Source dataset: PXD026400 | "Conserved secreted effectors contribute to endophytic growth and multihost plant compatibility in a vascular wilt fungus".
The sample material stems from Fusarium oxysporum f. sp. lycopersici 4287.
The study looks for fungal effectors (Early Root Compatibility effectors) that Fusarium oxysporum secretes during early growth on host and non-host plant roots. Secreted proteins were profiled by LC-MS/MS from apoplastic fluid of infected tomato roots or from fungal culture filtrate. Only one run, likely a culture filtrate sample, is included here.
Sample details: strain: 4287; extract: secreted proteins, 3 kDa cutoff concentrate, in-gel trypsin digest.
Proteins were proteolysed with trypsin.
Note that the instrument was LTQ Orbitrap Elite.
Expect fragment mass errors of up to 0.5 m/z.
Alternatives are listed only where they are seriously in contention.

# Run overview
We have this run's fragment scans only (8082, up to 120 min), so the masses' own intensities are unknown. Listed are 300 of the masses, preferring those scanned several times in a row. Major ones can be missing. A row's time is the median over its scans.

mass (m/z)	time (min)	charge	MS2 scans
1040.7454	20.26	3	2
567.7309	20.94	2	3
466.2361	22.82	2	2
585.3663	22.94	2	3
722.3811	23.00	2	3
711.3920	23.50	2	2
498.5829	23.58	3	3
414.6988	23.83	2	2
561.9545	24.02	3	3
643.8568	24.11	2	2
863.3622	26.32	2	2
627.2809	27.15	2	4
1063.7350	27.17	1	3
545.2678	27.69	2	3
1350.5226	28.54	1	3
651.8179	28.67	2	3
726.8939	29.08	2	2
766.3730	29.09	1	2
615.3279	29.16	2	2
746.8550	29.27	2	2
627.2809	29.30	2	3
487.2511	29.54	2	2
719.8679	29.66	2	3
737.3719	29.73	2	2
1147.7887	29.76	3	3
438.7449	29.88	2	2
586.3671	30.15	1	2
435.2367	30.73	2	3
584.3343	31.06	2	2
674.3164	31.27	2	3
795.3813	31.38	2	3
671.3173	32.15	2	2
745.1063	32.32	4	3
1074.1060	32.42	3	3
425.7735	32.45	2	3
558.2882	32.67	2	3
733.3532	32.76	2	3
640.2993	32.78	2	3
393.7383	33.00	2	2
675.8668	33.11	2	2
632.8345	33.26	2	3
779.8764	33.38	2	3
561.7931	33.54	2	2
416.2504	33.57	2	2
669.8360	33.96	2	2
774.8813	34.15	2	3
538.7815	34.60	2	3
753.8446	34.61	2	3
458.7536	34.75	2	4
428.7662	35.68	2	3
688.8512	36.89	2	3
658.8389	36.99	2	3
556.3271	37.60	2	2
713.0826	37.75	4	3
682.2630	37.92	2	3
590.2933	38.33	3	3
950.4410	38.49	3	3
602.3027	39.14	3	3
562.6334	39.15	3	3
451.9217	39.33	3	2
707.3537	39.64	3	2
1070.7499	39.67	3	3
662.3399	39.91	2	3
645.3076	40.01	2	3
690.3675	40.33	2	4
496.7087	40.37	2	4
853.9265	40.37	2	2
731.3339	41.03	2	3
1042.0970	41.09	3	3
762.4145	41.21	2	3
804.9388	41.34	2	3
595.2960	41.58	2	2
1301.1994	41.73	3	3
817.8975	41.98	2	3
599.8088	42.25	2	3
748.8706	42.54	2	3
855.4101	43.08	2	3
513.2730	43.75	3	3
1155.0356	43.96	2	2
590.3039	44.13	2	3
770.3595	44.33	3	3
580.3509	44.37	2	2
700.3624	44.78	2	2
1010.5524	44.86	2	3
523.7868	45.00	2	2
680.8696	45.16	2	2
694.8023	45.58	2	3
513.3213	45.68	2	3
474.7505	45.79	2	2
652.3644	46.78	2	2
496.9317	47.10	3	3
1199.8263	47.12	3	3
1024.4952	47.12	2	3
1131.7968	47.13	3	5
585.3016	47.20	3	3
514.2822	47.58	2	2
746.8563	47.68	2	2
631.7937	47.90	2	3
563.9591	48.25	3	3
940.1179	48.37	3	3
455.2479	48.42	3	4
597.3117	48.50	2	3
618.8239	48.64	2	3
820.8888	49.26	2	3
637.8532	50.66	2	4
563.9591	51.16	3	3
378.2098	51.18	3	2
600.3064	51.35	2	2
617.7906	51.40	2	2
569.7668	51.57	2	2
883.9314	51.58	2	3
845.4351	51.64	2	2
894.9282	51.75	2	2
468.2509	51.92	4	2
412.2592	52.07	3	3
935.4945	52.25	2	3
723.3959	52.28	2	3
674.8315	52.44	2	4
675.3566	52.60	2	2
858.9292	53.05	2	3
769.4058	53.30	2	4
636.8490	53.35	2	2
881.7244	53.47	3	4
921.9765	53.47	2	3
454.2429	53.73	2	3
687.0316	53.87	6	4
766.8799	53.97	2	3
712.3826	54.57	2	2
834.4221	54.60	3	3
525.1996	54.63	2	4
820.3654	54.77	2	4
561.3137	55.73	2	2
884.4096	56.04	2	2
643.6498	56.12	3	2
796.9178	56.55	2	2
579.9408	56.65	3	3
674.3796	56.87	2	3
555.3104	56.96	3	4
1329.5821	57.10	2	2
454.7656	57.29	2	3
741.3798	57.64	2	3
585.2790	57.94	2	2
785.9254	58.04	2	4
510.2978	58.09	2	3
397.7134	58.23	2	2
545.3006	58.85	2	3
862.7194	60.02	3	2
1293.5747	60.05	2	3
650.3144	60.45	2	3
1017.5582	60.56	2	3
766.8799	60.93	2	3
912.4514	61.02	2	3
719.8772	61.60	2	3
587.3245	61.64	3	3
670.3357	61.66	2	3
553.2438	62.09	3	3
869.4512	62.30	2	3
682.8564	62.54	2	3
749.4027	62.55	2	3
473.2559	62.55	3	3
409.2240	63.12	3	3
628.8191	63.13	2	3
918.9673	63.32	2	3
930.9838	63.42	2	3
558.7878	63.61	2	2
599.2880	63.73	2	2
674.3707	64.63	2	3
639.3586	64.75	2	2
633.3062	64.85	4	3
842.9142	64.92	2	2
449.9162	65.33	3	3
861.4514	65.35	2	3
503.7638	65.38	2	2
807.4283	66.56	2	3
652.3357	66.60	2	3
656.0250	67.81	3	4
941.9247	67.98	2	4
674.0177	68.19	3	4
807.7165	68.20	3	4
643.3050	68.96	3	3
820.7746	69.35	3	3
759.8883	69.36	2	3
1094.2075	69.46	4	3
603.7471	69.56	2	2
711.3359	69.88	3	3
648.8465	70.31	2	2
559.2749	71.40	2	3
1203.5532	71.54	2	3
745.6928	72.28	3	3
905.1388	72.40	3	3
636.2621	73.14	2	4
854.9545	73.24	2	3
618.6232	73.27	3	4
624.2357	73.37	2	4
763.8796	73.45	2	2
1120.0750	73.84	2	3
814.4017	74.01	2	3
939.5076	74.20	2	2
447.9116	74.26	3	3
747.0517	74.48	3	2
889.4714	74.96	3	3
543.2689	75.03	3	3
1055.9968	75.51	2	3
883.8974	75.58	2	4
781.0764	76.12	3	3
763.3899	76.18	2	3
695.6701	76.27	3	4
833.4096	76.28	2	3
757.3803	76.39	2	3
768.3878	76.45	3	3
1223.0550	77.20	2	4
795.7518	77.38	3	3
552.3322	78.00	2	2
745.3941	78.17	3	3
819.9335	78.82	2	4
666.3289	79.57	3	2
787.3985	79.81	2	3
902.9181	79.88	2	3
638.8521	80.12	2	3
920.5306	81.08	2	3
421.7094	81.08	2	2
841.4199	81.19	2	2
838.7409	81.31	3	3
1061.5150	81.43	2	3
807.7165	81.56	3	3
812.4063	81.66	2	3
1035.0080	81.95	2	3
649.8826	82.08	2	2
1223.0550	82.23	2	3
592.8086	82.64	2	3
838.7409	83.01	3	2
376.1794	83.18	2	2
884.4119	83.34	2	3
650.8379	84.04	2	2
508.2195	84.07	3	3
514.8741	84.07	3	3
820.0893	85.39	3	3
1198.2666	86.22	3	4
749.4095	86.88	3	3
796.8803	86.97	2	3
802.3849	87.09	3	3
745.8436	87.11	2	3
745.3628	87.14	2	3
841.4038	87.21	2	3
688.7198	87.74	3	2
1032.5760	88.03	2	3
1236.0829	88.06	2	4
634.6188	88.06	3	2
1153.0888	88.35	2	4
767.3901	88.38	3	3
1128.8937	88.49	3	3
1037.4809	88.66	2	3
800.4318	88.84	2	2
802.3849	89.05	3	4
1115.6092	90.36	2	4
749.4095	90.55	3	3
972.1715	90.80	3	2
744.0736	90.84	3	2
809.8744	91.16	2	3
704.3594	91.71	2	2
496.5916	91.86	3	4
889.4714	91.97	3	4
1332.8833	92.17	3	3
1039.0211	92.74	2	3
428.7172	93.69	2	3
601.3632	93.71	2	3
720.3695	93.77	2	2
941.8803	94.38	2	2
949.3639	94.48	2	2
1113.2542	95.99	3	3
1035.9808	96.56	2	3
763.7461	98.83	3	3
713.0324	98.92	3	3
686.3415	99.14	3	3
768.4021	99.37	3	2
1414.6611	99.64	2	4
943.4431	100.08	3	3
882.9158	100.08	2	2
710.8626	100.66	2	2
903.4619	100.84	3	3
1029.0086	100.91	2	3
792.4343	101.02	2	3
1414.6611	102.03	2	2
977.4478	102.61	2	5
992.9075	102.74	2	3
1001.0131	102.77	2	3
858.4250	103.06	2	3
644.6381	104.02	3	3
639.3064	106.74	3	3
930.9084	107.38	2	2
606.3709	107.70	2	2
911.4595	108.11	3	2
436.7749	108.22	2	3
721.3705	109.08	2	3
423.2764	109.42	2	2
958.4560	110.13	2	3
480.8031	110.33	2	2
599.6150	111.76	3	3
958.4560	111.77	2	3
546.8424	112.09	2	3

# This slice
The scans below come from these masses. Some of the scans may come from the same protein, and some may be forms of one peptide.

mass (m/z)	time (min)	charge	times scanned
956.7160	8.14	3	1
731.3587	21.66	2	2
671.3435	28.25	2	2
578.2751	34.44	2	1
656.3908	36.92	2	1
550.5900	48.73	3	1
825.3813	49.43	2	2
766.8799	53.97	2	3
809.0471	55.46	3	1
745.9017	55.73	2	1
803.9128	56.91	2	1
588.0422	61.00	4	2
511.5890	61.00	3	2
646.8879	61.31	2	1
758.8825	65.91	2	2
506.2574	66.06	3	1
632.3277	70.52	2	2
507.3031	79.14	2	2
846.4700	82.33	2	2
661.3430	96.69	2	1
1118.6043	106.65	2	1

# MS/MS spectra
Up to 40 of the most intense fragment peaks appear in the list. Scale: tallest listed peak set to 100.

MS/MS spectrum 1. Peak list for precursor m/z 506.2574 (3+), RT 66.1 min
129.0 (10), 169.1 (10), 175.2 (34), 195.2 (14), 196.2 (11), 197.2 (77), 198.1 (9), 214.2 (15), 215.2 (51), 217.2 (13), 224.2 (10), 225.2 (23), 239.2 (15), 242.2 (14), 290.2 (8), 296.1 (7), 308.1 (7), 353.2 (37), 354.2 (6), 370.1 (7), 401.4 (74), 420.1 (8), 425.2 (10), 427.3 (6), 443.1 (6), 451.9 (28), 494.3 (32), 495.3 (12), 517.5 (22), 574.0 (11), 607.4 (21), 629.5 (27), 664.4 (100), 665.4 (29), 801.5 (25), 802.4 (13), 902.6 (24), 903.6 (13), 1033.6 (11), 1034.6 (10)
Best match: ELQIMTHGIGFDR
Chance of being right: 0.99
Source protein: AB hydrolase-1 domain-containing protein (FOXG_02468, A0A0J9UF20)
Assignments: [(175.2, "y1+"), (290.2, "y2+"), (494.3, "y4+"), (607.4, "y5+"), (664.4, "y6+"), (801.5, "y7+"), (401.4, "y7++"), (902.6, "y8+"), (451.9, "y8++"), (1033.6, "y9+"), (517.5, "y9++"), (574.0, "y10++"), (308.1, "b5++"), (427.3, "b7++"), (443.1, "y8-H2O++"), (225.2, "b2-H2O+"), (353.2, "b3-H2O+"), (215.2, "a2+"), (495.3, "y4+ iso1"), (665.4, "y6+ iso1"), (802.4, "y7+ iso1"), (903.6, "y8+ iso1")]

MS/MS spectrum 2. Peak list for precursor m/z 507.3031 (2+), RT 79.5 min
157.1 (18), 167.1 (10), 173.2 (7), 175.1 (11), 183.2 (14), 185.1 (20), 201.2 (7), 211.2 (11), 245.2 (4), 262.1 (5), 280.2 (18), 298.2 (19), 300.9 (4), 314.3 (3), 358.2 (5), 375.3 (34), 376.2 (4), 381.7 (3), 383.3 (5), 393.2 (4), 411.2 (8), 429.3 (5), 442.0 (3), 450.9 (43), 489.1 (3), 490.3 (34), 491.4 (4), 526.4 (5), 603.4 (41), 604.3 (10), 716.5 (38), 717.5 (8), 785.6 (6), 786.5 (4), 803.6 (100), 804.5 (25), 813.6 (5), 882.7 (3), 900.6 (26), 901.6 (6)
Best match: LPSLLDISR
Chance of being right: 0.99
Source protein: AB hydrolase-1 domain-containing protein (FOXG_02468, A0A0J9UF20)
Assignments: [(175.1, "y1+"), (262.1, "y2+"), (375.3, "y3+"), (490.3, "y4+"), (603.4, "y5+"), (716.5, "y6+"), (803.6, "y7+"), (900.6, "y8+"), (450.9, "y8++"), (211.2, "b2+"), (298.2, "b3+"), (411.2, "b4+"), (157.1, "y1-H2O+"), (245.2, "y2-NH3+"), (358.2, "y3-NH3+"), (785.6, "y7-H2O+"), (882.7, "y8-H2O+"), (280.2, "b3-H2O+"), (183.2, "a2+"), (383.3, "a4+"), (376.2, "y3+ iso1"), (491.4, "y4+ iso1"), (604.3, "y5+ iso1"), (717.5, "y6+ iso1"), (804.5, "y7+ iso1"), (901.6, "y8+ iso1")]

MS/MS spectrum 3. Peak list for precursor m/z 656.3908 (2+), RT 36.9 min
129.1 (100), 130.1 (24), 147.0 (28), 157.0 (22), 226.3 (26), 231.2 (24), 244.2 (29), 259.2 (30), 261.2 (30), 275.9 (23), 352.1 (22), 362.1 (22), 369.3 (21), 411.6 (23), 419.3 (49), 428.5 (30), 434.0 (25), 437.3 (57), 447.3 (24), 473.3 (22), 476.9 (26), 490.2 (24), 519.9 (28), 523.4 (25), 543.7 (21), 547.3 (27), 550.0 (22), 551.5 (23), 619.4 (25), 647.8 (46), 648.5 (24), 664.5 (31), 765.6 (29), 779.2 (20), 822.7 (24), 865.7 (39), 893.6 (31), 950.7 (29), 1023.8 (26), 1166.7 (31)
Best match: RIPLALTGAGTNK
Chance of being right: 0.99
Source protein: Galactose oxidase (gaoB, E6PBN4)
Assignments: [(147.0, "y1+"), (261.2, "y2+"), (362.1, "y3+"), (419.3, "y4+"), (490.2, "y5+"), (547.3, "y6+"), (551.5, "b5+"), (664.5, "b6+"), (765.6, "b7+"), (822.7, "b8+"), (893.6, "b9+"), (950.7, "b10+"), (244.2, "y2-NH3+"), (129.1, "a1+"), (523.4, "a5+"), (473.3, "y5-NH3+ or y10++"), (647.8, "precursor-H2O++")]

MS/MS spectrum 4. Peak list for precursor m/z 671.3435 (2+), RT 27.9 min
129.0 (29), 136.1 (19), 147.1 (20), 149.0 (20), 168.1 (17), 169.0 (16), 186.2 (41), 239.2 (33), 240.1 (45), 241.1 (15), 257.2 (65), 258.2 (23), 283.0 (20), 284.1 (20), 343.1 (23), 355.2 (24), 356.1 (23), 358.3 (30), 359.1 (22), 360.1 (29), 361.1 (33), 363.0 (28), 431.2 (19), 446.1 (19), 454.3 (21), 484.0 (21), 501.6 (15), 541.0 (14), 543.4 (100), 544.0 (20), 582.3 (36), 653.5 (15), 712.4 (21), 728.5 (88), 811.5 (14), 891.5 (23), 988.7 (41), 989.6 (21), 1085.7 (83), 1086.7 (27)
Best match: QGAPPYPEQVQK
Chance of being right: 0.99
Source protein: AB hydrolase-1 domain-containing protein (FOXG_02468, A0A0J9UF20)
Assignments: [(147.1, "y1+"), (728.5, "y6+"), (891.5, "y7+"), (988.7, "y8+"), (1085.7, "y9+"), (543.4, "y9++"), (186.2, "b2+"), (257.2, "b3+"), (168.1, "b2-H2O+"), (239.2, "b3-H2O+"), (240.1, "b3-NH3+"), (136.1, "immonium Y"), (989.6, "y8+ iso1"), (1086.7, "y9+ iso1")]

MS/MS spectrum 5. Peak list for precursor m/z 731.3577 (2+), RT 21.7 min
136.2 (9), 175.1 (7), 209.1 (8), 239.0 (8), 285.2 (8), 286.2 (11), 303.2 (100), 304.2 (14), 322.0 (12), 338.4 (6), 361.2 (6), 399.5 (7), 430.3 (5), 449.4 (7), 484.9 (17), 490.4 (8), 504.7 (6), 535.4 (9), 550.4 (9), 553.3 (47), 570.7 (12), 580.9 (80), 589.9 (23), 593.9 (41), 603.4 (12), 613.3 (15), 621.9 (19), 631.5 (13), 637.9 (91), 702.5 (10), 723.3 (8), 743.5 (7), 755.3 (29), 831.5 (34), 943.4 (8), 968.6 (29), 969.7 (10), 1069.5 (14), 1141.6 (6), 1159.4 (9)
Best match: YGTATHVVNTDQR
Chance of being right: 0.99
Source protein: Galactose oxidase (gaoB, E6PBN4)
Assignments: [(175.1, "y1+"), (303.2, "y2+"), (831.5, "y7+"), (968.6, "y8+"), (484.9, "y8++"), (1069.5, "y9+"), (535.4, "y9++"), (570.7, "y10++"), (322.0, "b3+"), (631.5, "b6+"), (943.4, "b9+"), (1159.4, "b11+"), (285.2, "y2-H2O+"), (286.2, "y2-NH3+"), (613.3, "b6-H2O+"), (1141.6, "b11-H2O+"), (603.4, "a6+"), (702.5, "a7+"), (969.7, "y8+ iso1")]

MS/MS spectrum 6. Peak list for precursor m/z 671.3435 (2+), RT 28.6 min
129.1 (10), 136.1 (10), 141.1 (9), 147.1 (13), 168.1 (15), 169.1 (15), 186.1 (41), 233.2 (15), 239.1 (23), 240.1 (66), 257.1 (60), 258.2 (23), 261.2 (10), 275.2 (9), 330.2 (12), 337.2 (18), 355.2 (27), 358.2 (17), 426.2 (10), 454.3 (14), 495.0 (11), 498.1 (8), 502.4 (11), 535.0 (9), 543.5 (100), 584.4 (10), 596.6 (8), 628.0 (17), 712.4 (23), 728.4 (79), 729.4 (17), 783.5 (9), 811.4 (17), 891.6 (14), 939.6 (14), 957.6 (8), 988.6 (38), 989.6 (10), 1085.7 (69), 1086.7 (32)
Same precursor as scan 4. Recurring here: scan 4's b2+, b3+, y1+, y6+, y7+, y8+, y9+ and y9++.
Best match: QGAPPYPEQVQK
Chance of being right: 0.99
Source protein: AB hydrolase-1 domain-containing protein (FOXG_02468, A0A0J9UF20)
Assignments: [(147.1, "y1+"), (275.2, "y2+"), (502.4, "y4+"), (728.4, "y6+"), (891.6, "y7+"), (988.6, "y8+"), (495.0, "y8++"), (1085.7, "y9+"), (543.5, "y9++"), (186.1, "b2+"), (257.1, "b3+"), (129.1, "y1-H2O+"), (168.1, "b2-H2O+"), (169.1, "b2-NH3+"), (239.1, "b3-H2O+"), (240.1, "b3-NH3+"), (337.2, "b4-NH3+"), (136.1, "immonium Y"), (729.4, "y6+ iso1"), (989.6, "y8+ iso1"), (1086.7, "y9+ iso1")]

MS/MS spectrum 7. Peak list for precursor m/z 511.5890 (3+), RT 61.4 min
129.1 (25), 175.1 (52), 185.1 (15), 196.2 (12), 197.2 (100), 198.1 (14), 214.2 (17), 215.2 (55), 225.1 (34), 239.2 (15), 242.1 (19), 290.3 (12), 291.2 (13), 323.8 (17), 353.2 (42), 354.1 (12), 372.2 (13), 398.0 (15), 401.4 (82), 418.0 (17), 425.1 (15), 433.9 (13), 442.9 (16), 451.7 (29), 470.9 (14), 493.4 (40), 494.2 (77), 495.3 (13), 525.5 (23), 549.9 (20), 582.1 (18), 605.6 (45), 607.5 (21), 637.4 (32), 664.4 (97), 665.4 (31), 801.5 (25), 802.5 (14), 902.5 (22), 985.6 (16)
Relative to scan 1, this peptide measures about 15.99 Da heavier. Recurring here: that scan's y2+, y4+, y5+, y6+, y7+, y7++, y8+ and y8++. Shifted by that mass, divided by the ion's charge: that scan's y9++ to 525.5, y10++ to 582.1.
Best match: ELQIM[Oxidation]THGIGFDR
Chance of being right: 0.99
Source protein: AB hydrolase-1 domain-containing protein (FOXG_02468, A0A0J9UF20)
Assignments: [(175.1, "y1+"), (290.3, "y2+"), (494.2, "y4+"), (607.5, "y5+"), (664.4, "y6+"), (801.5, "y7+"), (401.4, "y7++"), (902.5, "y8+"), (451.7, "y8++"), (525.5, "y9++"), (582.1, "y10++"), (323.8, "y6-H2O++"), (442.9, "y8-H2O++"), (225.1, "b2-H2O+"), (353.2, "b3-H2O+"), (215.2, "a2+"), (354.1, "b3-H2O+ iso1"), (495.3, "y4+ iso1"), (665.4, "y6+ iso1"), (802.5, "y7+ iso1")]

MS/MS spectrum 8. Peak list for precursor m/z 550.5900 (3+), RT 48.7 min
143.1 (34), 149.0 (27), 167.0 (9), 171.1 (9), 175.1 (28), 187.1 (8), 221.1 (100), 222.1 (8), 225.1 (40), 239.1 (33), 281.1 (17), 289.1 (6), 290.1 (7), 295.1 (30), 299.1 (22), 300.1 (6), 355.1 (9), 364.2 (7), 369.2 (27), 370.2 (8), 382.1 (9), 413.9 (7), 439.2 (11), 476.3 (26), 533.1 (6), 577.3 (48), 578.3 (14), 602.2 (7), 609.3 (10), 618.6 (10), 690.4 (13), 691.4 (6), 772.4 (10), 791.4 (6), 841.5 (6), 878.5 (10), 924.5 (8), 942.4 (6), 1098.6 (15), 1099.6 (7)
Best match: AVDEHGYSTLTWDR
Chance of being right: 0.99
Source protein: AB hydrolase-1 domain-containing protein (FOXG_02468, A0A0J9UF20)
Assignments: [(175.1, "y1+"), (290.1, "y2+"), (476.3, "y3+"), (239.1, "y3++"), (577.3, "y4+"), (289.1, "y4++"), (690.4, "y5+"), (791.4, "y6+"), (878.5, "y7+"), (1098.6, "y9+"), (618.6, "y10++"), (171.1, "b2+"), (609.3, "b6+"), (772.4, "b7+"), (841.5, "b8-H2O+"), (942.4, "b9-H2O+"), (143.1, "a2+"), (578.3, "y4+ iso1"), (691.4, "y5+ iso1"), (1099.6, "y9+ iso1")]

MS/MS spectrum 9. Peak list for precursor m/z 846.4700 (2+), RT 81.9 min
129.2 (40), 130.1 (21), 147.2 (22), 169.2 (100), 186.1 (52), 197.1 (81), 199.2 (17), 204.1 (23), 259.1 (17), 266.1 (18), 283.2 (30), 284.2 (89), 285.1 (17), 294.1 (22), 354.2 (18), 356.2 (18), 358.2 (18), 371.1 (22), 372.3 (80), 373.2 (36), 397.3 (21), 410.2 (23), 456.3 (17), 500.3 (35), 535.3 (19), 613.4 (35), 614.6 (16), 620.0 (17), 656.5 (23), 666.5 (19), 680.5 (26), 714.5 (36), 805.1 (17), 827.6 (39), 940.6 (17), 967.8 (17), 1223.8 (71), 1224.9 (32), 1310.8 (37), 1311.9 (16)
Best match: GQPVSPGELLTLGAPAGK
Chance of being right: 0.99
Source protein: AB hydrolase-1 domain-containing protein (FOXG_02468, A0A0J9UF20)
Assignments: [(147.2, "y1+"), (204.1, "y2+"), (372.3, "y4+"), (500.3, "y6+"), (613.4, "y7+"), (714.5, "y8+"), (827.6, "y9+"), (940.6, "y10+"), (535.3, "y11++"), (1223.8, "y13+"), (1310.8, "y14+"), (186.1, "b2+"), (283.2, "b3+"), (129.2, "y1-H2O+"), (169.2, "b2-NH3+"), (266.1, "b3-NH3+"), (354.2, "a4+ or y4-H2O+"), (614.6, "y7+ iso1"), (1224.9, "y13+ iso1"), (1311.9, "y14+ iso1")]

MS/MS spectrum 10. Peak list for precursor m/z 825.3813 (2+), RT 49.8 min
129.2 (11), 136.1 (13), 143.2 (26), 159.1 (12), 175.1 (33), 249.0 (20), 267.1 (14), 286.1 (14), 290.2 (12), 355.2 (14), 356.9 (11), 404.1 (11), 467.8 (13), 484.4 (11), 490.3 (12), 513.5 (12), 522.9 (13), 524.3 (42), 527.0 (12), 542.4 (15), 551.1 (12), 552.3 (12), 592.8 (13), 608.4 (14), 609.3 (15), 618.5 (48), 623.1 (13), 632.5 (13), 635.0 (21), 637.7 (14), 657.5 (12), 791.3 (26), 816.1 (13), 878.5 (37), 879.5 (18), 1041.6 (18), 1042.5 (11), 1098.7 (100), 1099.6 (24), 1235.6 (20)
The same neutral mass as scan 8, at another charge. Shared peaks include scan 8's b6+, y1+, y2+, y6+, y7+, y9+ and y10++.
Best match: AVDEHGYSTLTWDR
Chance of being right: 0.99
Source protein: AB hydrolase-1 domain-containing protein (FOXG_02468, A0A0J9UF20)
Assignments: [(175.1, "y1+"), (290.2, "y2+"), (791.3, "y6+"), (878.5, "y7+"), (1041.6, "y8+"), (1098.7, "y9+"), (1235.6, "y10+"), (618.5, "y10++"), (286.1, "b3+"), (552.3, "b5+"), (609.3, "b6+"), (143.2, "a2+"), (524.3, "a5+"), (136.1, "immonium Y"), (159.1, "immonium W"), (879.5, "y7+ iso1"), (1042.5, "y8+ iso1"), (1099.6, "y9+ iso1")]

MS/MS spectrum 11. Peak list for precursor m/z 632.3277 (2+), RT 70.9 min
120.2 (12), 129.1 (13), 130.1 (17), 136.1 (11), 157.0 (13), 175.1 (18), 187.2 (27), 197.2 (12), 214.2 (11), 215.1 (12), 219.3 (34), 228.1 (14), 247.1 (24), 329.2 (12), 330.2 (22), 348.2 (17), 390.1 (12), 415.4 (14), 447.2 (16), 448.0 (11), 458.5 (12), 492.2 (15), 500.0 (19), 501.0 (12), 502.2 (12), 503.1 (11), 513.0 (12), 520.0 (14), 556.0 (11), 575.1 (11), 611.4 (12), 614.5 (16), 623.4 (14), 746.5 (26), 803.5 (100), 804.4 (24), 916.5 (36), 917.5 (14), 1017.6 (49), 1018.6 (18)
Best match: VFTIGGSWSGPR
Chance of being right: 0.99
Source protein: Galactose oxidase (gaoB, E6PBN4)
Assignments: [(175.1, "y1+"), (329.2, "y3+"), (746.5, "y7+"), (803.5, "y8+"), (916.5, "y9+"), (1017.6, "y10+"), (247.1, "b2+"), (348.2, "b3+"), (330.2, "b3-H2O+"), (219.3, "a2+"), (623.4, "precursor-H2O++"), (120.2, "immonium F"), (804.4, "y8+ iso1"), (1018.6, "y10+ iso1")]

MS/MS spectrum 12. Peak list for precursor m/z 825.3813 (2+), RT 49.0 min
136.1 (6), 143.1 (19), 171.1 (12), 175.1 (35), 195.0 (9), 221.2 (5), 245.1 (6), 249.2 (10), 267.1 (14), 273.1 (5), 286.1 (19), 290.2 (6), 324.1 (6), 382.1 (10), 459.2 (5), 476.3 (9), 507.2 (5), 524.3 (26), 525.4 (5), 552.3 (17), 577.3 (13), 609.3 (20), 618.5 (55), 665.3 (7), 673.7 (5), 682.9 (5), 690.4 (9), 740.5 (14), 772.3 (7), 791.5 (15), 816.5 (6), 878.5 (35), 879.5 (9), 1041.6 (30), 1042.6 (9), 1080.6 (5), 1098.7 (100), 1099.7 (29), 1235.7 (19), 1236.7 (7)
Same precursor as scan 10. Recurring here: scan 10's y1+, y2+, y6+, y7+, y8+, y9+, y10+ and y10++.
Best match: AVDEHGYSTLTWDR
Chance of being right: 0.99
Source protein: AB hydrolase-1 domain-containing protein (FOXG_02468, A0A0J9UF20)
Assignments: [(175.1, "y1+"), (290.2, "y2+"), (476.3, "y3+"), (577.3, "y4+"), (690.4, "y5+"), (791.5, "y6+"), (878.5, "y7+"), (1041.6, "y8+"), (1098.7, "y9+"), (1235.7, "y10+"), (618.5, "y10++"), (682.9, "y11++"), (740.5, "y12++"), (171.1, "b2+"), (286.1, "b3+"), (552.3, "b5+"), (609.3, "b6+"), (772.3, "b7+"), (273.1, "y2-NH3+"), (459.2, "y3-NH3+"), (1080.6, "y9-H2O+"), (143.1, "a2+"), (524.3, "a5+"), (816.5, "precursor-H2O++"), (136.1, "immonium Y"), (879.5, "y7+ iso1"), (1042.6, "y8+ iso1"), (1099.7, "y9+ iso1"), (1236.7, "y10+ iso1")]

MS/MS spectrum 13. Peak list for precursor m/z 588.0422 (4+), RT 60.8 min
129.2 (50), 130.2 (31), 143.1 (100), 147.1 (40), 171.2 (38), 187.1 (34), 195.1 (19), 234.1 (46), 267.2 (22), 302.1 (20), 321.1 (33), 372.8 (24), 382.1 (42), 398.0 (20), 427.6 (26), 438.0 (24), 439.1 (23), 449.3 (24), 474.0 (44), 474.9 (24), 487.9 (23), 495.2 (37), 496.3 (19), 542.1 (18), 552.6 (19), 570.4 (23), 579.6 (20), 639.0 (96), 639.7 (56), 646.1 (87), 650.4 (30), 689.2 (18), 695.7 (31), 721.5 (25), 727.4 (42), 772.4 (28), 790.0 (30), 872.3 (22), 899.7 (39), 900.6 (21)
Relative to scan 8, the neutral mass is about 699.39 Da heavier. Shared peaks include scan 8's b2+ and b7+. Shifted by that mass, divided by the ion's charge: that scan's y4++ to 639.0 (y12++ here).
Best match: AVDEHGYSTLTWDRLGVGASSK
Chance of being right: 0.99
Source protein: AB hydrolase-1 domain-containing protein (FOXG_02468, A0A0J9UF20)
Assignments: [(147.1, "y1+"), (234.1, "y2+"), (321.1, "y3+"), (449.3, "y5+"), (438.0, "y9++"), (639.0, "y12++"), (695.7, "y13++"), (899.7, "y17++"), (727.4, "y20+++"), (171.2, "b2+"), (772.4, "b7+"), (129.2, "y1-H2O+"), (143.1, "a2+")]

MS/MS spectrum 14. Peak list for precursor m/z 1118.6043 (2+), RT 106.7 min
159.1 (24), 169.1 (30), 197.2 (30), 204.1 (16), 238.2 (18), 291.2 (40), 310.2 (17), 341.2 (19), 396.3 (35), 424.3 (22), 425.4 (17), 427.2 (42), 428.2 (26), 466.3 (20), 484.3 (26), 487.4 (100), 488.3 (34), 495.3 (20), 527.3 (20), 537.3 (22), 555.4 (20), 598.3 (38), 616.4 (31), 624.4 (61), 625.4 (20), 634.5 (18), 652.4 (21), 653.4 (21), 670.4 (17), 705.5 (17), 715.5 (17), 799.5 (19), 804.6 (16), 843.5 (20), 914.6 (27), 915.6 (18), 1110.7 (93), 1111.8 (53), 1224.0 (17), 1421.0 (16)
Best match: WGPTLDFPVIPVAGAVEPVSGK
Chance of being right: 0.99
Source protein: Galactose oxidase (gaoB, E6PBN4)
Assignments: [(204.1, "y2+"), (291.2, "y3+"), (487.4, "y5+"), (616.4, "y6+"), (715.5, "y7+"), (843.5, "y9+"), (1110.7, "y12+"), (341.2, "b3+"), (555.4, "b5+"), (670.4, "b6+"), (424.3, "b4-H2O+"), (537.3, "b5-H2O+"), (652.4, "b6-H2O+"), (799.5, "b7-H2O+"), (527.3, "a5+"), (914.6, "y10+ or b8+"), (488.3, "y5+ iso1"), (1111.8, "y12+ iso1")]

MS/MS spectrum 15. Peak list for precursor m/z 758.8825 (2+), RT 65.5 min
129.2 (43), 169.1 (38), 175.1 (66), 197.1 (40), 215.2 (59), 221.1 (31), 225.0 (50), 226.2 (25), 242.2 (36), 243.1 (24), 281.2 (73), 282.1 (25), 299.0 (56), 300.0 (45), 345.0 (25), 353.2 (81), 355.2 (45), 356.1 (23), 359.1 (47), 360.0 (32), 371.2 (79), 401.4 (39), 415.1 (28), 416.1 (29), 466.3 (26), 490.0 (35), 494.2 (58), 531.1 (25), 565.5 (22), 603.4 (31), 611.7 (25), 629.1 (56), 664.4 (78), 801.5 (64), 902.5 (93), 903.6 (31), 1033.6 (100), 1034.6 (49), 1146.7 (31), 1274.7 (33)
The same neutral mass as scan 1, at another charge. Recurring here: scan 1's y1+, y4+, y6+, y7+, y7++, y8+ and y9+.
Best match: ELQIMTHGIGFDR
Chance of being right: 0.99
Source protein: AB hydrolase-1 domain-containing protein (FOXG_02468, A0A0J9UF20)
Assignments: [(175.1, "y1+"), (494.2, "y4+"), (664.4, "y6+"), (801.5, "y7+"), (401.4, "y7++"), (902.5, "y8+"), (1033.6, "y9+"), (1146.7, "y10+"), (1274.7, "y11+"), (371.2, "b3+"), (353.2, "b3-H2O+"), (466.3, "b4-H2O+"), (215.2, "a2+"), (903.6, "y8+ iso1"), (1034.6, "y9+ iso1")]

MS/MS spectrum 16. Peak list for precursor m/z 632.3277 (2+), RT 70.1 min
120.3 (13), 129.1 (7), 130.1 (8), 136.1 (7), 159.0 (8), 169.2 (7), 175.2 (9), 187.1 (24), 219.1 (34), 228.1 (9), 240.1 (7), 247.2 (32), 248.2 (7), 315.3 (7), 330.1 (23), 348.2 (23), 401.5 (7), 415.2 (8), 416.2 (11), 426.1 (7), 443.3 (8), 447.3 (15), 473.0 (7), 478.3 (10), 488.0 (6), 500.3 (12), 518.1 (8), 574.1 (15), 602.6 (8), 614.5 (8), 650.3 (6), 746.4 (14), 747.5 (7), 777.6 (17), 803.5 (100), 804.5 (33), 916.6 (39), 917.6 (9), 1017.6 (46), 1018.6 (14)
The same precursor as scan 11. The peaks in common include scan 11's b2+, b3+, y1+, y7+, y8+, y9+ and y10+.
Best match: VFTIGGSWSGPR
Chance of being right: 0.99
Source protein: Galactose oxidase (gaoB, E6PBN4)
Assignments: [(175.2, "y1+"), (416.2, "y4+"), (746.4, "y7+"), (803.5, "y8+"), (916.6, "y9+"), (1017.6, "y10+"), (247.2, "b2+"), (348.2, "b3+"), (330.1, "b3-H2O+"), (443.3, "b4-H2O+"), (500.3, "b5-H2O+"), (219.1, "a2+"), (120.3, "immonium F"), (159.0, "immonium W"), (747.5, "y7+ iso1"), (804.5, "y8+ iso1"), (917.6, "y9+ iso1"), (1018.6, "y10+ iso1")]

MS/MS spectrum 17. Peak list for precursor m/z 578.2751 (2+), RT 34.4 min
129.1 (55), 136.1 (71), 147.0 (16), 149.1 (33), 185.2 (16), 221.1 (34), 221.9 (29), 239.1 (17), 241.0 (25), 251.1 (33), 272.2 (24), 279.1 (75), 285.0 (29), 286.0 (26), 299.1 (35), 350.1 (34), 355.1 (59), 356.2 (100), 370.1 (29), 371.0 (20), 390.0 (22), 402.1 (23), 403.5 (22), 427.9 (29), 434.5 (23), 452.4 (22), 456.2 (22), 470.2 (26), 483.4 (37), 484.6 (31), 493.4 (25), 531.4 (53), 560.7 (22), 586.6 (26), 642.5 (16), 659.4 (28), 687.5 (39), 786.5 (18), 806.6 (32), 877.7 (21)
Best match: YDAFQGTTPR
Chance of being right: 0.90
Source protein: Galactose oxidase (gaoB, E6PBN4)
Assignments: [(272.2, "y2+"), (531.4, "y5+"), (659.4, "y6+"), (806.6, "y7+"), (877.7, "y8+"), (279.1, "b2+"), (350.1, "b3+"), (456.2, "y4-H2O+"), (251.1, "a2+")]

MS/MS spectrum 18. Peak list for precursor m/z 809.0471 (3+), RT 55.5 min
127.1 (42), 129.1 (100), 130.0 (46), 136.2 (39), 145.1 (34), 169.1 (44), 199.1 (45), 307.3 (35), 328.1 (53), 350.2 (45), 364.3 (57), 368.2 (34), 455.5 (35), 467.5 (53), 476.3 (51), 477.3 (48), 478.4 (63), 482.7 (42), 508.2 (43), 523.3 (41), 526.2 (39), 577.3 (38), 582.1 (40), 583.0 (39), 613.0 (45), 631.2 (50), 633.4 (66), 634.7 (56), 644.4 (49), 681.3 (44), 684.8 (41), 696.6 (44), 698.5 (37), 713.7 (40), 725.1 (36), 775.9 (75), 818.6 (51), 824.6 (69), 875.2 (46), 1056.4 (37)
Best match: GDSGSASITPHDQYSSSIGVLGC[Carbamidomethyl]K via the M+2 peak
Chance of being right: 0.90
Source protein: Cerato-platanin (FOXG_13743, A0A0J9VVL4)
Assignments: [(307.3, "y2+"), (364.3, "y3+"), (633.4, "y6+"), (775.9, "y14++"), (824.6, "y15++"), (875.2, "y16++"), (129.1, "y1-H2O+"), (145.1, "a2+"), (136.2, "immonium Y")]

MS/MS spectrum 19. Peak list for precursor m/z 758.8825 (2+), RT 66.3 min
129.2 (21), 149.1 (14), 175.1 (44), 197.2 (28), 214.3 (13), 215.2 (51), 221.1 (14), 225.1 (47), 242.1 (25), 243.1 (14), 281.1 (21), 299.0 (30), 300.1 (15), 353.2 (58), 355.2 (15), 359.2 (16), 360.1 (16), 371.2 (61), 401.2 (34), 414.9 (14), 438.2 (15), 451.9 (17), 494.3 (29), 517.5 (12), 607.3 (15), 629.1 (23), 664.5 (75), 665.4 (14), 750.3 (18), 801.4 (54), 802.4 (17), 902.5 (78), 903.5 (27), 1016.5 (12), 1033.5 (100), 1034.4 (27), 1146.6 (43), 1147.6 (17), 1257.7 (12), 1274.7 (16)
Same precursor as scan 15. Recurring here: scan 15's y4+, y6+, y7+, y7++, y8+, y9+, y10+ and y11+.
Best match: ELQIMTHGIGFDR
Chance of being right: 0.99
Source protein: AB hydrolase-1 domain-containing protein (FOXG_02468, A0A0J9UF20)
Assignments: [(175.1, "y1+"), (494.3, "y4+"), (607.3, "y5+"), (664.5, "y6+"), (801.4, "y7+"), (401.2, "y7++"), (902.5, "y8+"), (451.9, "y8++"), (1033.5, "y9+"), (517.5, "y9++"), (1146.6, "y10+"), (1274.7, "y11+"), (243.1, "b2+"), (371.2, "b3+"), (1016.5, "y9-NH3+"), (1257.7, "y11-NH3+"), (225.1, "b2-H2O+"), (353.2, "b3-H2O+"), (215.2, "a2+"), (665.4, "y6+ iso1"), (802.4, "y7+ iso1"), (903.5, "y8+ iso1"), (1034.4, "y9+ iso1"), (1147.6, "y10+ iso1")]

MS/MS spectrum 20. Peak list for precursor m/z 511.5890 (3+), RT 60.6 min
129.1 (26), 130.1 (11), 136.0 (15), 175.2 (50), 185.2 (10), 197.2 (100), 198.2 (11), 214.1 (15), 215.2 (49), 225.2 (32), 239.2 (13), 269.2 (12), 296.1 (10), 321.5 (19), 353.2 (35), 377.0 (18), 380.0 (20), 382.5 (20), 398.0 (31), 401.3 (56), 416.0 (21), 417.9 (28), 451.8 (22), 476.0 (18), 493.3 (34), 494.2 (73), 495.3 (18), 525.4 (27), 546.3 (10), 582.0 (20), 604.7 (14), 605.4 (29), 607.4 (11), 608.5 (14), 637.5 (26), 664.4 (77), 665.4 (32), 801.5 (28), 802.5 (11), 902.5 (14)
The same precursor as scan 7. Shared peaks include that scan's y5+, y6+, y7+, y7++, y8+, y8++, y9++ and y10++.
Best match: ELQIM[Oxidation]THGIGFDR
Chance of being right: 0.99
Source protein: AB hydrolase-1 domain-containing protein (FOXG_02468, A0A0J9UF20)
Assignments: [(175.2, "y1+"), (494.2, "y4+"), (607.4, "y5+"), (664.4, "y6+"), (801.5, "y7+"), (401.3, "y7++"), (902.5, "y8+"), (451.8, "y8++"), (525.4, "y9++"), (582.0, "y10++"), (225.2, "b2-H2O+"), (353.2, "b3-H2O+"), (215.2, "a2+"), (495.3, "y4+ iso1"), (665.4, "y6+ iso1"), (802.5, "y7+ iso1")]

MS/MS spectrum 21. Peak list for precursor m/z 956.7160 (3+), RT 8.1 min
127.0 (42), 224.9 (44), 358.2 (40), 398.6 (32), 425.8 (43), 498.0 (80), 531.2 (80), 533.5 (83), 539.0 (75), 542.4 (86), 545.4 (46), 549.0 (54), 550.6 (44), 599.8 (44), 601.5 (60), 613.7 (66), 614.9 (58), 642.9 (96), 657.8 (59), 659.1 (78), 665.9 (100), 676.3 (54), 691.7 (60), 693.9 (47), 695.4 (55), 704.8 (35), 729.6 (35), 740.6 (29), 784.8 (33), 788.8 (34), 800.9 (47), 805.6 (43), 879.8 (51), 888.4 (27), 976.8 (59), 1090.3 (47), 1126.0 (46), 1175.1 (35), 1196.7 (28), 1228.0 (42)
Best match: none found

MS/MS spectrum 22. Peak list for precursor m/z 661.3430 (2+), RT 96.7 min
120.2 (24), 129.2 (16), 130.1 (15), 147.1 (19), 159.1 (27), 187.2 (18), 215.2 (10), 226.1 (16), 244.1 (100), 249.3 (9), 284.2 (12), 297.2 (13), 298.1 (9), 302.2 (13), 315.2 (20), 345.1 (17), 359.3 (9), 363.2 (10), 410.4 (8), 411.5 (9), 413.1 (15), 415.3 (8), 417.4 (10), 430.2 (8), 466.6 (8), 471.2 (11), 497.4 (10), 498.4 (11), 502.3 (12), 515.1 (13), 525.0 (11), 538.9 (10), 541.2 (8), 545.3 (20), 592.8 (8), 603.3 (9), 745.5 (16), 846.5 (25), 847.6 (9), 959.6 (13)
Best match: GGFTLTSIWDPK
Chance of being right: 0.99
Source protein: Galactose oxidase (gaoB, E6PBN4)
Assignments: [(147.1, "y1+"), (359.3, "y3+"), (545.3, "y4+"), (745.5, "y6+"), (846.5, "y7+"), (959.6, "y8+"), (363.2, "b4+"), (129.2, "y1-H2O+"), (226.1, "y2-H2O+"), (345.1, "b4-H2O+"), (244.1, "y2+ or b3-H2O+"), (120.2, "immonium F"), (159.1, "immonium W"), (847.6, "y7+ iso1")]

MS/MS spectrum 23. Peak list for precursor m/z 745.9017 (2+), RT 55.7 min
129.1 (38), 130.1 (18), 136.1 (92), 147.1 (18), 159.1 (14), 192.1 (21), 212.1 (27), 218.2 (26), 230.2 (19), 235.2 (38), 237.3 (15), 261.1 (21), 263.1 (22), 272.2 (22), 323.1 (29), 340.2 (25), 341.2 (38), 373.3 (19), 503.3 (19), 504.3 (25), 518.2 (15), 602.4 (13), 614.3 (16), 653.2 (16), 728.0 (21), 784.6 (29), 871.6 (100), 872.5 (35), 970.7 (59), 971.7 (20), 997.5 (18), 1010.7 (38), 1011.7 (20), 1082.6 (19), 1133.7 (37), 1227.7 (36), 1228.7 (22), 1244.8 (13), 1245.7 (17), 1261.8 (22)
Best match: QTQYVSGLQITPR
Chance of being right: 0.99
Source protein: Galactose oxidase (gaoB, E6PBN4)
Assignments: [(272.2, "y2+"), (373.3, "y3+"), (614.3, "y5+"), (784.6, "y7+"), (871.6, "y8+"), (970.7, "y9+"), (1133.7, "y10+"), (1261.8, "y11+"), (230.2, "b2+"), (1244.8, "y11-NH3+"), (212.1, "b2-H2O+"), (340.2, "b3-H2O+"), (341.2, "b3-NH3+"), (503.3, "b4-H2O+"), (504.3, "b4-NH3+"), (602.4, "b5-H2O+"), (136.1, "immonium Y"), (872.5, "y8+ iso1"), (971.7, "y9+ iso1")]

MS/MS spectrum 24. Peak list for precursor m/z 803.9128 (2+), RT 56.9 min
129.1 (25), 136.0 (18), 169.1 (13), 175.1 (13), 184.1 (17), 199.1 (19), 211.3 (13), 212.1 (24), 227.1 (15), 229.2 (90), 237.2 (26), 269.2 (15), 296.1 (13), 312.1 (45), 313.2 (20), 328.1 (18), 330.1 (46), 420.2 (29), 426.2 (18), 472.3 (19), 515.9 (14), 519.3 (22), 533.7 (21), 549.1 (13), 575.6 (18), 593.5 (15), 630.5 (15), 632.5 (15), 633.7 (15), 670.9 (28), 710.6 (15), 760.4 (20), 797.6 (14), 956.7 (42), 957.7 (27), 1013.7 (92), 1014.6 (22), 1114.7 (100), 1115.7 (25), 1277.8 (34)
Best match: NNTYTGPVQIVTGSR
Chance of being right: 0.99
Source protein: AB hydrolase-1 domain-containing protein (FOXG_02468, A0A0J9UF20)
Assignments: [(175.1, "y1+"), (420.2, "y4+"), (519.3, "y5+"), (632.5, "y6+"), (760.4, "y7+"), (956.7, "y9+"), (1013.7, "y10+"), (1114.7, "y11+"), (1277.8, "y12+"), (229.2, "b2+"), (330.1, "b3+"), (549.1, "y11-H2O++"), (630.5, "y12-H2O++"), (211.3, "b2-H2O+"), (212.1, "b2-NH3+"), (312.1, "b3-H2O+"), (136.0, "immonium Y"), (957.7, "y9+ iso1"), (1014.6, "y10+ iso1"), (1115.7, "y11+ iso1")]

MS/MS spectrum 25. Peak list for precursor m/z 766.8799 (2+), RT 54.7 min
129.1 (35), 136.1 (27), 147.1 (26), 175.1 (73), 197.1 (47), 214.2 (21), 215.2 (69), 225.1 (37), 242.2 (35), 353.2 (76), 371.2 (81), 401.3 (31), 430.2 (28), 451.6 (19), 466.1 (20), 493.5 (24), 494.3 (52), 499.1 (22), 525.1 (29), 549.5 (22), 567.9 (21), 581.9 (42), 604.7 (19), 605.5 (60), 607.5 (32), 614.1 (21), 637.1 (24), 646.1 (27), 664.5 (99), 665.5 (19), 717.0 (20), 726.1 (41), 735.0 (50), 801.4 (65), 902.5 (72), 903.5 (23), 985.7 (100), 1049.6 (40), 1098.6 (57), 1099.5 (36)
Same neutral mass as scan 7, at another charge, but 7 min earlier. The peaks in common include that scan's y1+, y4+, y5+, y6+, y7+, y7++, y8+ and y10++.
Best match: ELQIM[Oxidation]THGIGFDR
Chance of being right: 0.99
Source protein: AB hydrolase-1 domain-containing protein (FOXG_02468, A0A0J9UF20)
Assignments: [(175.1, "y1+"), (494.3, "y4+"), (607.5, "y5+"), (664.5, "y6+"), (801.4, "y7+"), (401.3, "y7++"), (902.5, "y8+"), (1049.6, "y9+"), (581.9, "y10++"), (646.1, "y11++"), (371.2, "b3+"), (637.1, "y11-H2O++"), (225.1, "b2-H2O+"), (353.2, "b3-H2O+"), (215.2, "a2+"), (665.5, "y6+ iso1"), (903.5, "y8+ iso1")]

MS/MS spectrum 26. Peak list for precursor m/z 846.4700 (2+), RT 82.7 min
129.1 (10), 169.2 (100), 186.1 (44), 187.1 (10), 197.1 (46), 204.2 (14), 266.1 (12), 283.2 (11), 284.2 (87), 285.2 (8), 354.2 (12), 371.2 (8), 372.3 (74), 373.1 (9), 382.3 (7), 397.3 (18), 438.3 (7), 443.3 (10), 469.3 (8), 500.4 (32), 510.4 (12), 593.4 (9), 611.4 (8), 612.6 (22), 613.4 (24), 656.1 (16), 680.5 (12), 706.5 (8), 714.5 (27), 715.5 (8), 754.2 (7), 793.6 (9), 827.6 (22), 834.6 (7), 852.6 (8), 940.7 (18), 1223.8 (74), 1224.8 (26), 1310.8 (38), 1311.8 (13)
The same precursor as scan 9. Shared peaks include scan 9's y4+, y6+, y7+, y8+, y9+, y10+, y13+ and y14+.
Best match: GQPVSPGELLTLGAPAGK
Chance of being right: 0.99
Source protein: AB hydrolase-1 domain-containing protein (FOXG_02468, A0A0J9UF20)
Assignments: [(204.2, "y2+"), (372.3, "y4+"), (443.3, "y5+"), (500.4, "y6+"), (613.4, "y7+"), (714.5, "y8+"), (827.6, "y9+"), (940.7, "y10+"), (1223.8, "y13+"), (612.6, "y13++"), (1310.8, "y14+"), (656.1, "y14++"), (754.2, "y16++"), (186.1, "b2+"), (283.2, "b3+"), (382.3, "b4+"), (469.3, "b5+"), (129.1, "y1-H2O+"), (169.2, "b2-NH3+"), (266.1, "b3-NH3+"), (354.2, "a4+ or y4-H2O+"), (373.1, "y4+ iso1"), (715.5, "y8+ iso1"), (1224.8, "y13+ iso1"), (1311.8, "y14+ iso1")]

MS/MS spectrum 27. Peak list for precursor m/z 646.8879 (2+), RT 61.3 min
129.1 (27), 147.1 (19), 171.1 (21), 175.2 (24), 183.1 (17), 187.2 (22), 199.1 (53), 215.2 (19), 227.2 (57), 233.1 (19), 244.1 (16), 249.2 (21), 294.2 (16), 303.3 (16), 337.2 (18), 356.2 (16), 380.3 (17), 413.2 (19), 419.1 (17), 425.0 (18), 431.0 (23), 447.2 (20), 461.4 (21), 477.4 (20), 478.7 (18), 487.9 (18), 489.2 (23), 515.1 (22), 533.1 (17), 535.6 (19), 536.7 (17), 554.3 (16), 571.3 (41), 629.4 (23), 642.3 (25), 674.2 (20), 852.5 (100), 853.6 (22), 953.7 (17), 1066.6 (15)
Best match: IILTPLAPGNQR
Chance of being right: 0.99
Source protein: L-type lectin-like domain-containing protein (FOXG_10558, A0A0J9VGD6)
Assignments: [(175.2, "y1+"), (303.3, "y2+"), (571.3, "y5+"), (642.3, "y6+"), (852.5, "y8+"), (953.7, "y9+"), (477.4, "y9++"), (1066.6, "y10+"), (227.2, "b2+"), (554.3, "y5-NH3+"), (199.1, "a2+"), (853.6, "y8+ iso1")]

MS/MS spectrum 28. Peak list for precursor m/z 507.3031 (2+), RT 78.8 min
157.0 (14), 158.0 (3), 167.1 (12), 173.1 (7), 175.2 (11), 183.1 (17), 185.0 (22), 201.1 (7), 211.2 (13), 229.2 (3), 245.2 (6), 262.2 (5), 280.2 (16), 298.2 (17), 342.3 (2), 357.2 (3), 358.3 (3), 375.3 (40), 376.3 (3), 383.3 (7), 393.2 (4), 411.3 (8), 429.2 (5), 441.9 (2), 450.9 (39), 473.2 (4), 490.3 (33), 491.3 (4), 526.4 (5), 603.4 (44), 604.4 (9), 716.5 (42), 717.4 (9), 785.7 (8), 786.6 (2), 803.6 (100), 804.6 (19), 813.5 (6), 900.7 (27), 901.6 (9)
The same precursor as scan 2. Recurring here: that scan's y2+, y3+, y4+, y5+, y6+, y7+, y8+ and y8++.
Best match: LPSLLDISR
Chance of being right: 0.99
Source protein: AB hydrolase-1 domain-containing protein (FOXG_02468, A0A0J9UF20)
Assignments: [(175.2, "y1+"), (262.2, "y2+"), (375.3, "y3+"), (490.3, "y4+"), (603.4, "y5+"), (716.5, "y6+"), (803.6, "y7+"), (900.7, "y8+"), (450.9, "y8++"), (211.2, "b2+"), (298.2, "b3+"), (411.3, "b4+"), (245.2, "y2-NH3+"), (357.2, "y3-H2O+"), (358.3, "y3-NH3+"), (473.2, "y4-NH3+"), (441.9, "y8-H2O++"), (280.2, "b3-H2O+"), (183.1, "a2+"), (383.3, "a4+"), (376.3, "y3+ iso1"), (491.3, "y4+ iso1"), (604.4, "y5+ iso1"), (717.4, "y6+ iso1"), (804.6, "y7+ iso1"), (901.6, "y8+ iso1")]

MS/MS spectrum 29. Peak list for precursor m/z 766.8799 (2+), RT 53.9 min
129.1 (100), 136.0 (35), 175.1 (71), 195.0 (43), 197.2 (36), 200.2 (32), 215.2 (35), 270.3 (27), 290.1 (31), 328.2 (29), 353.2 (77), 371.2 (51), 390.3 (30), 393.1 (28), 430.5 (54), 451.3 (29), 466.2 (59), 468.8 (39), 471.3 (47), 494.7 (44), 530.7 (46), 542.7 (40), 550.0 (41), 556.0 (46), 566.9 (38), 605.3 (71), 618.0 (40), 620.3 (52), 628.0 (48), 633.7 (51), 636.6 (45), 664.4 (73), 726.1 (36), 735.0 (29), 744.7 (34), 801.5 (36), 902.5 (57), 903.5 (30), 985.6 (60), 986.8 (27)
The same precursor as scan 25. The peaks in common include scan 25's b3+, y1+, y6+, y7+ and y8+.
Best match: ELQIM[Oxidation]THGIGFDR
Chance of being right: 0.99
Source protein: AB hydrolase-1 domain-containing protein (FOXG_02468, A0A0J9UF20)
Assignments: [(175.1, "y1+"), (290.1, "y2+"), (664.4, "y6+"), (801.5, "y7+"), (902.5, "y8+"), (371.2, "b3+"), (353.2, "b3-H2O+"), (215.2, "a2+"), (903.5, "y8+ iso1")]

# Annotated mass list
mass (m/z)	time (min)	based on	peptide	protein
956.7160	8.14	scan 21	not assigned	-
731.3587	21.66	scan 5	YGTATHVVNTDQR	gaoB
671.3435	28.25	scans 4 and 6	QGAPPYPEQVQK	AB hydrolase-1 domain-containing protein (A0A0J9UF20)
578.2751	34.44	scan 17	YDAFQGTTPR	gaoB
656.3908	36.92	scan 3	RIPLALTGAGTNK	gaoB
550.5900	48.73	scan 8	AVDEHGYSTLTWDR	AB hydrolase-1 domain-containing protein (A0A0J9UF20)
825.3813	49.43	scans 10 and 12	AVDEHGYSTLTWDR	AB hydrolase-1 domain-containing protein (A0A0J9UF20)
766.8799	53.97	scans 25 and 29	ELQIM[Oxidation]THGIGFDR	AB hydrolase-1 domain-containing protein (A0A0J9UF20)
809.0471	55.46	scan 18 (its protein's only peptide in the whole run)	GDSGSASITPHDQYSSSIGVLGC[Carbamidomethyl]K via the M+2 peak	Cerato-platanin (A0A0J9VVL4) (rests on one peptide)
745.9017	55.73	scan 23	QTQYVSGLQITPR	gaoB
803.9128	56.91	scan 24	NNTYTGPVQIVTGSR	AB hydrolase-1 domain-containing protein (A0A0J9UF20)
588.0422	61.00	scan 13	AVDEHGYSTLTWDRLGVGASSK	AB hydrolase-1 domain-containing protein (A0A0J9UF20)
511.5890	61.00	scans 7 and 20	ELQIM[Oxidation]THGIGFDR	AB hydrolase-1 domain-containing protein (A0A0J9UF20)
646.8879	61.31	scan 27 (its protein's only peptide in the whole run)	IILTPLAPGNQR	L-type lectin-like domain-containing protein (A0A0J9VGD6) (rests on one peptide)
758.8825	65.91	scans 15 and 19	ELQIMTHGIGFDR	AB hydrolase-1 domain-containing protein (A0A0J9UF20)
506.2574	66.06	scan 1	ELQIMTHGIGFDR	AB hydrolase-1 domain-containing protein (A0A0J9UF20)
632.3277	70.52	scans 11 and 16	VFTIGGSWSGPR	gaoB
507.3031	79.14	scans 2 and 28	LPSLLDISR	AB hydrolase-1 domain-containing protein (A0A0J9UF20)
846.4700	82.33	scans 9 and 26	GQPVSPGELLTLGAPAGK	AB hydrolase-1 domain-containing protein (A0A0J9UF20)
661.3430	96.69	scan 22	GGFTLTSIWDPK	gaoB
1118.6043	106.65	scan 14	WGPTLDFPVIPVAGAVEPVSGK	gaoB

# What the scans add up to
- Scans 1, 2, 4, 6, 7, 8, 9, 10, 12, 13, 15, 19, 20, 24, 25, 26, 28 and 29: 7 peptides of AB hydrolase-1 domain-containing protein (FOXG_02468, A0A0J9UF20). These scans cover residues 57-68, 93-105, 123-144, 275-307 and 326-334 of its 376 residues.
- Scans 3, 5, 11, 14, 16, 17, 22 and 23: 7 peptides of Galactose oxidase (gaoB, E6PBN4). These scans cover residues 95-107, 196-217, 226-247, 319-330 and 616-641 of its 679 residues.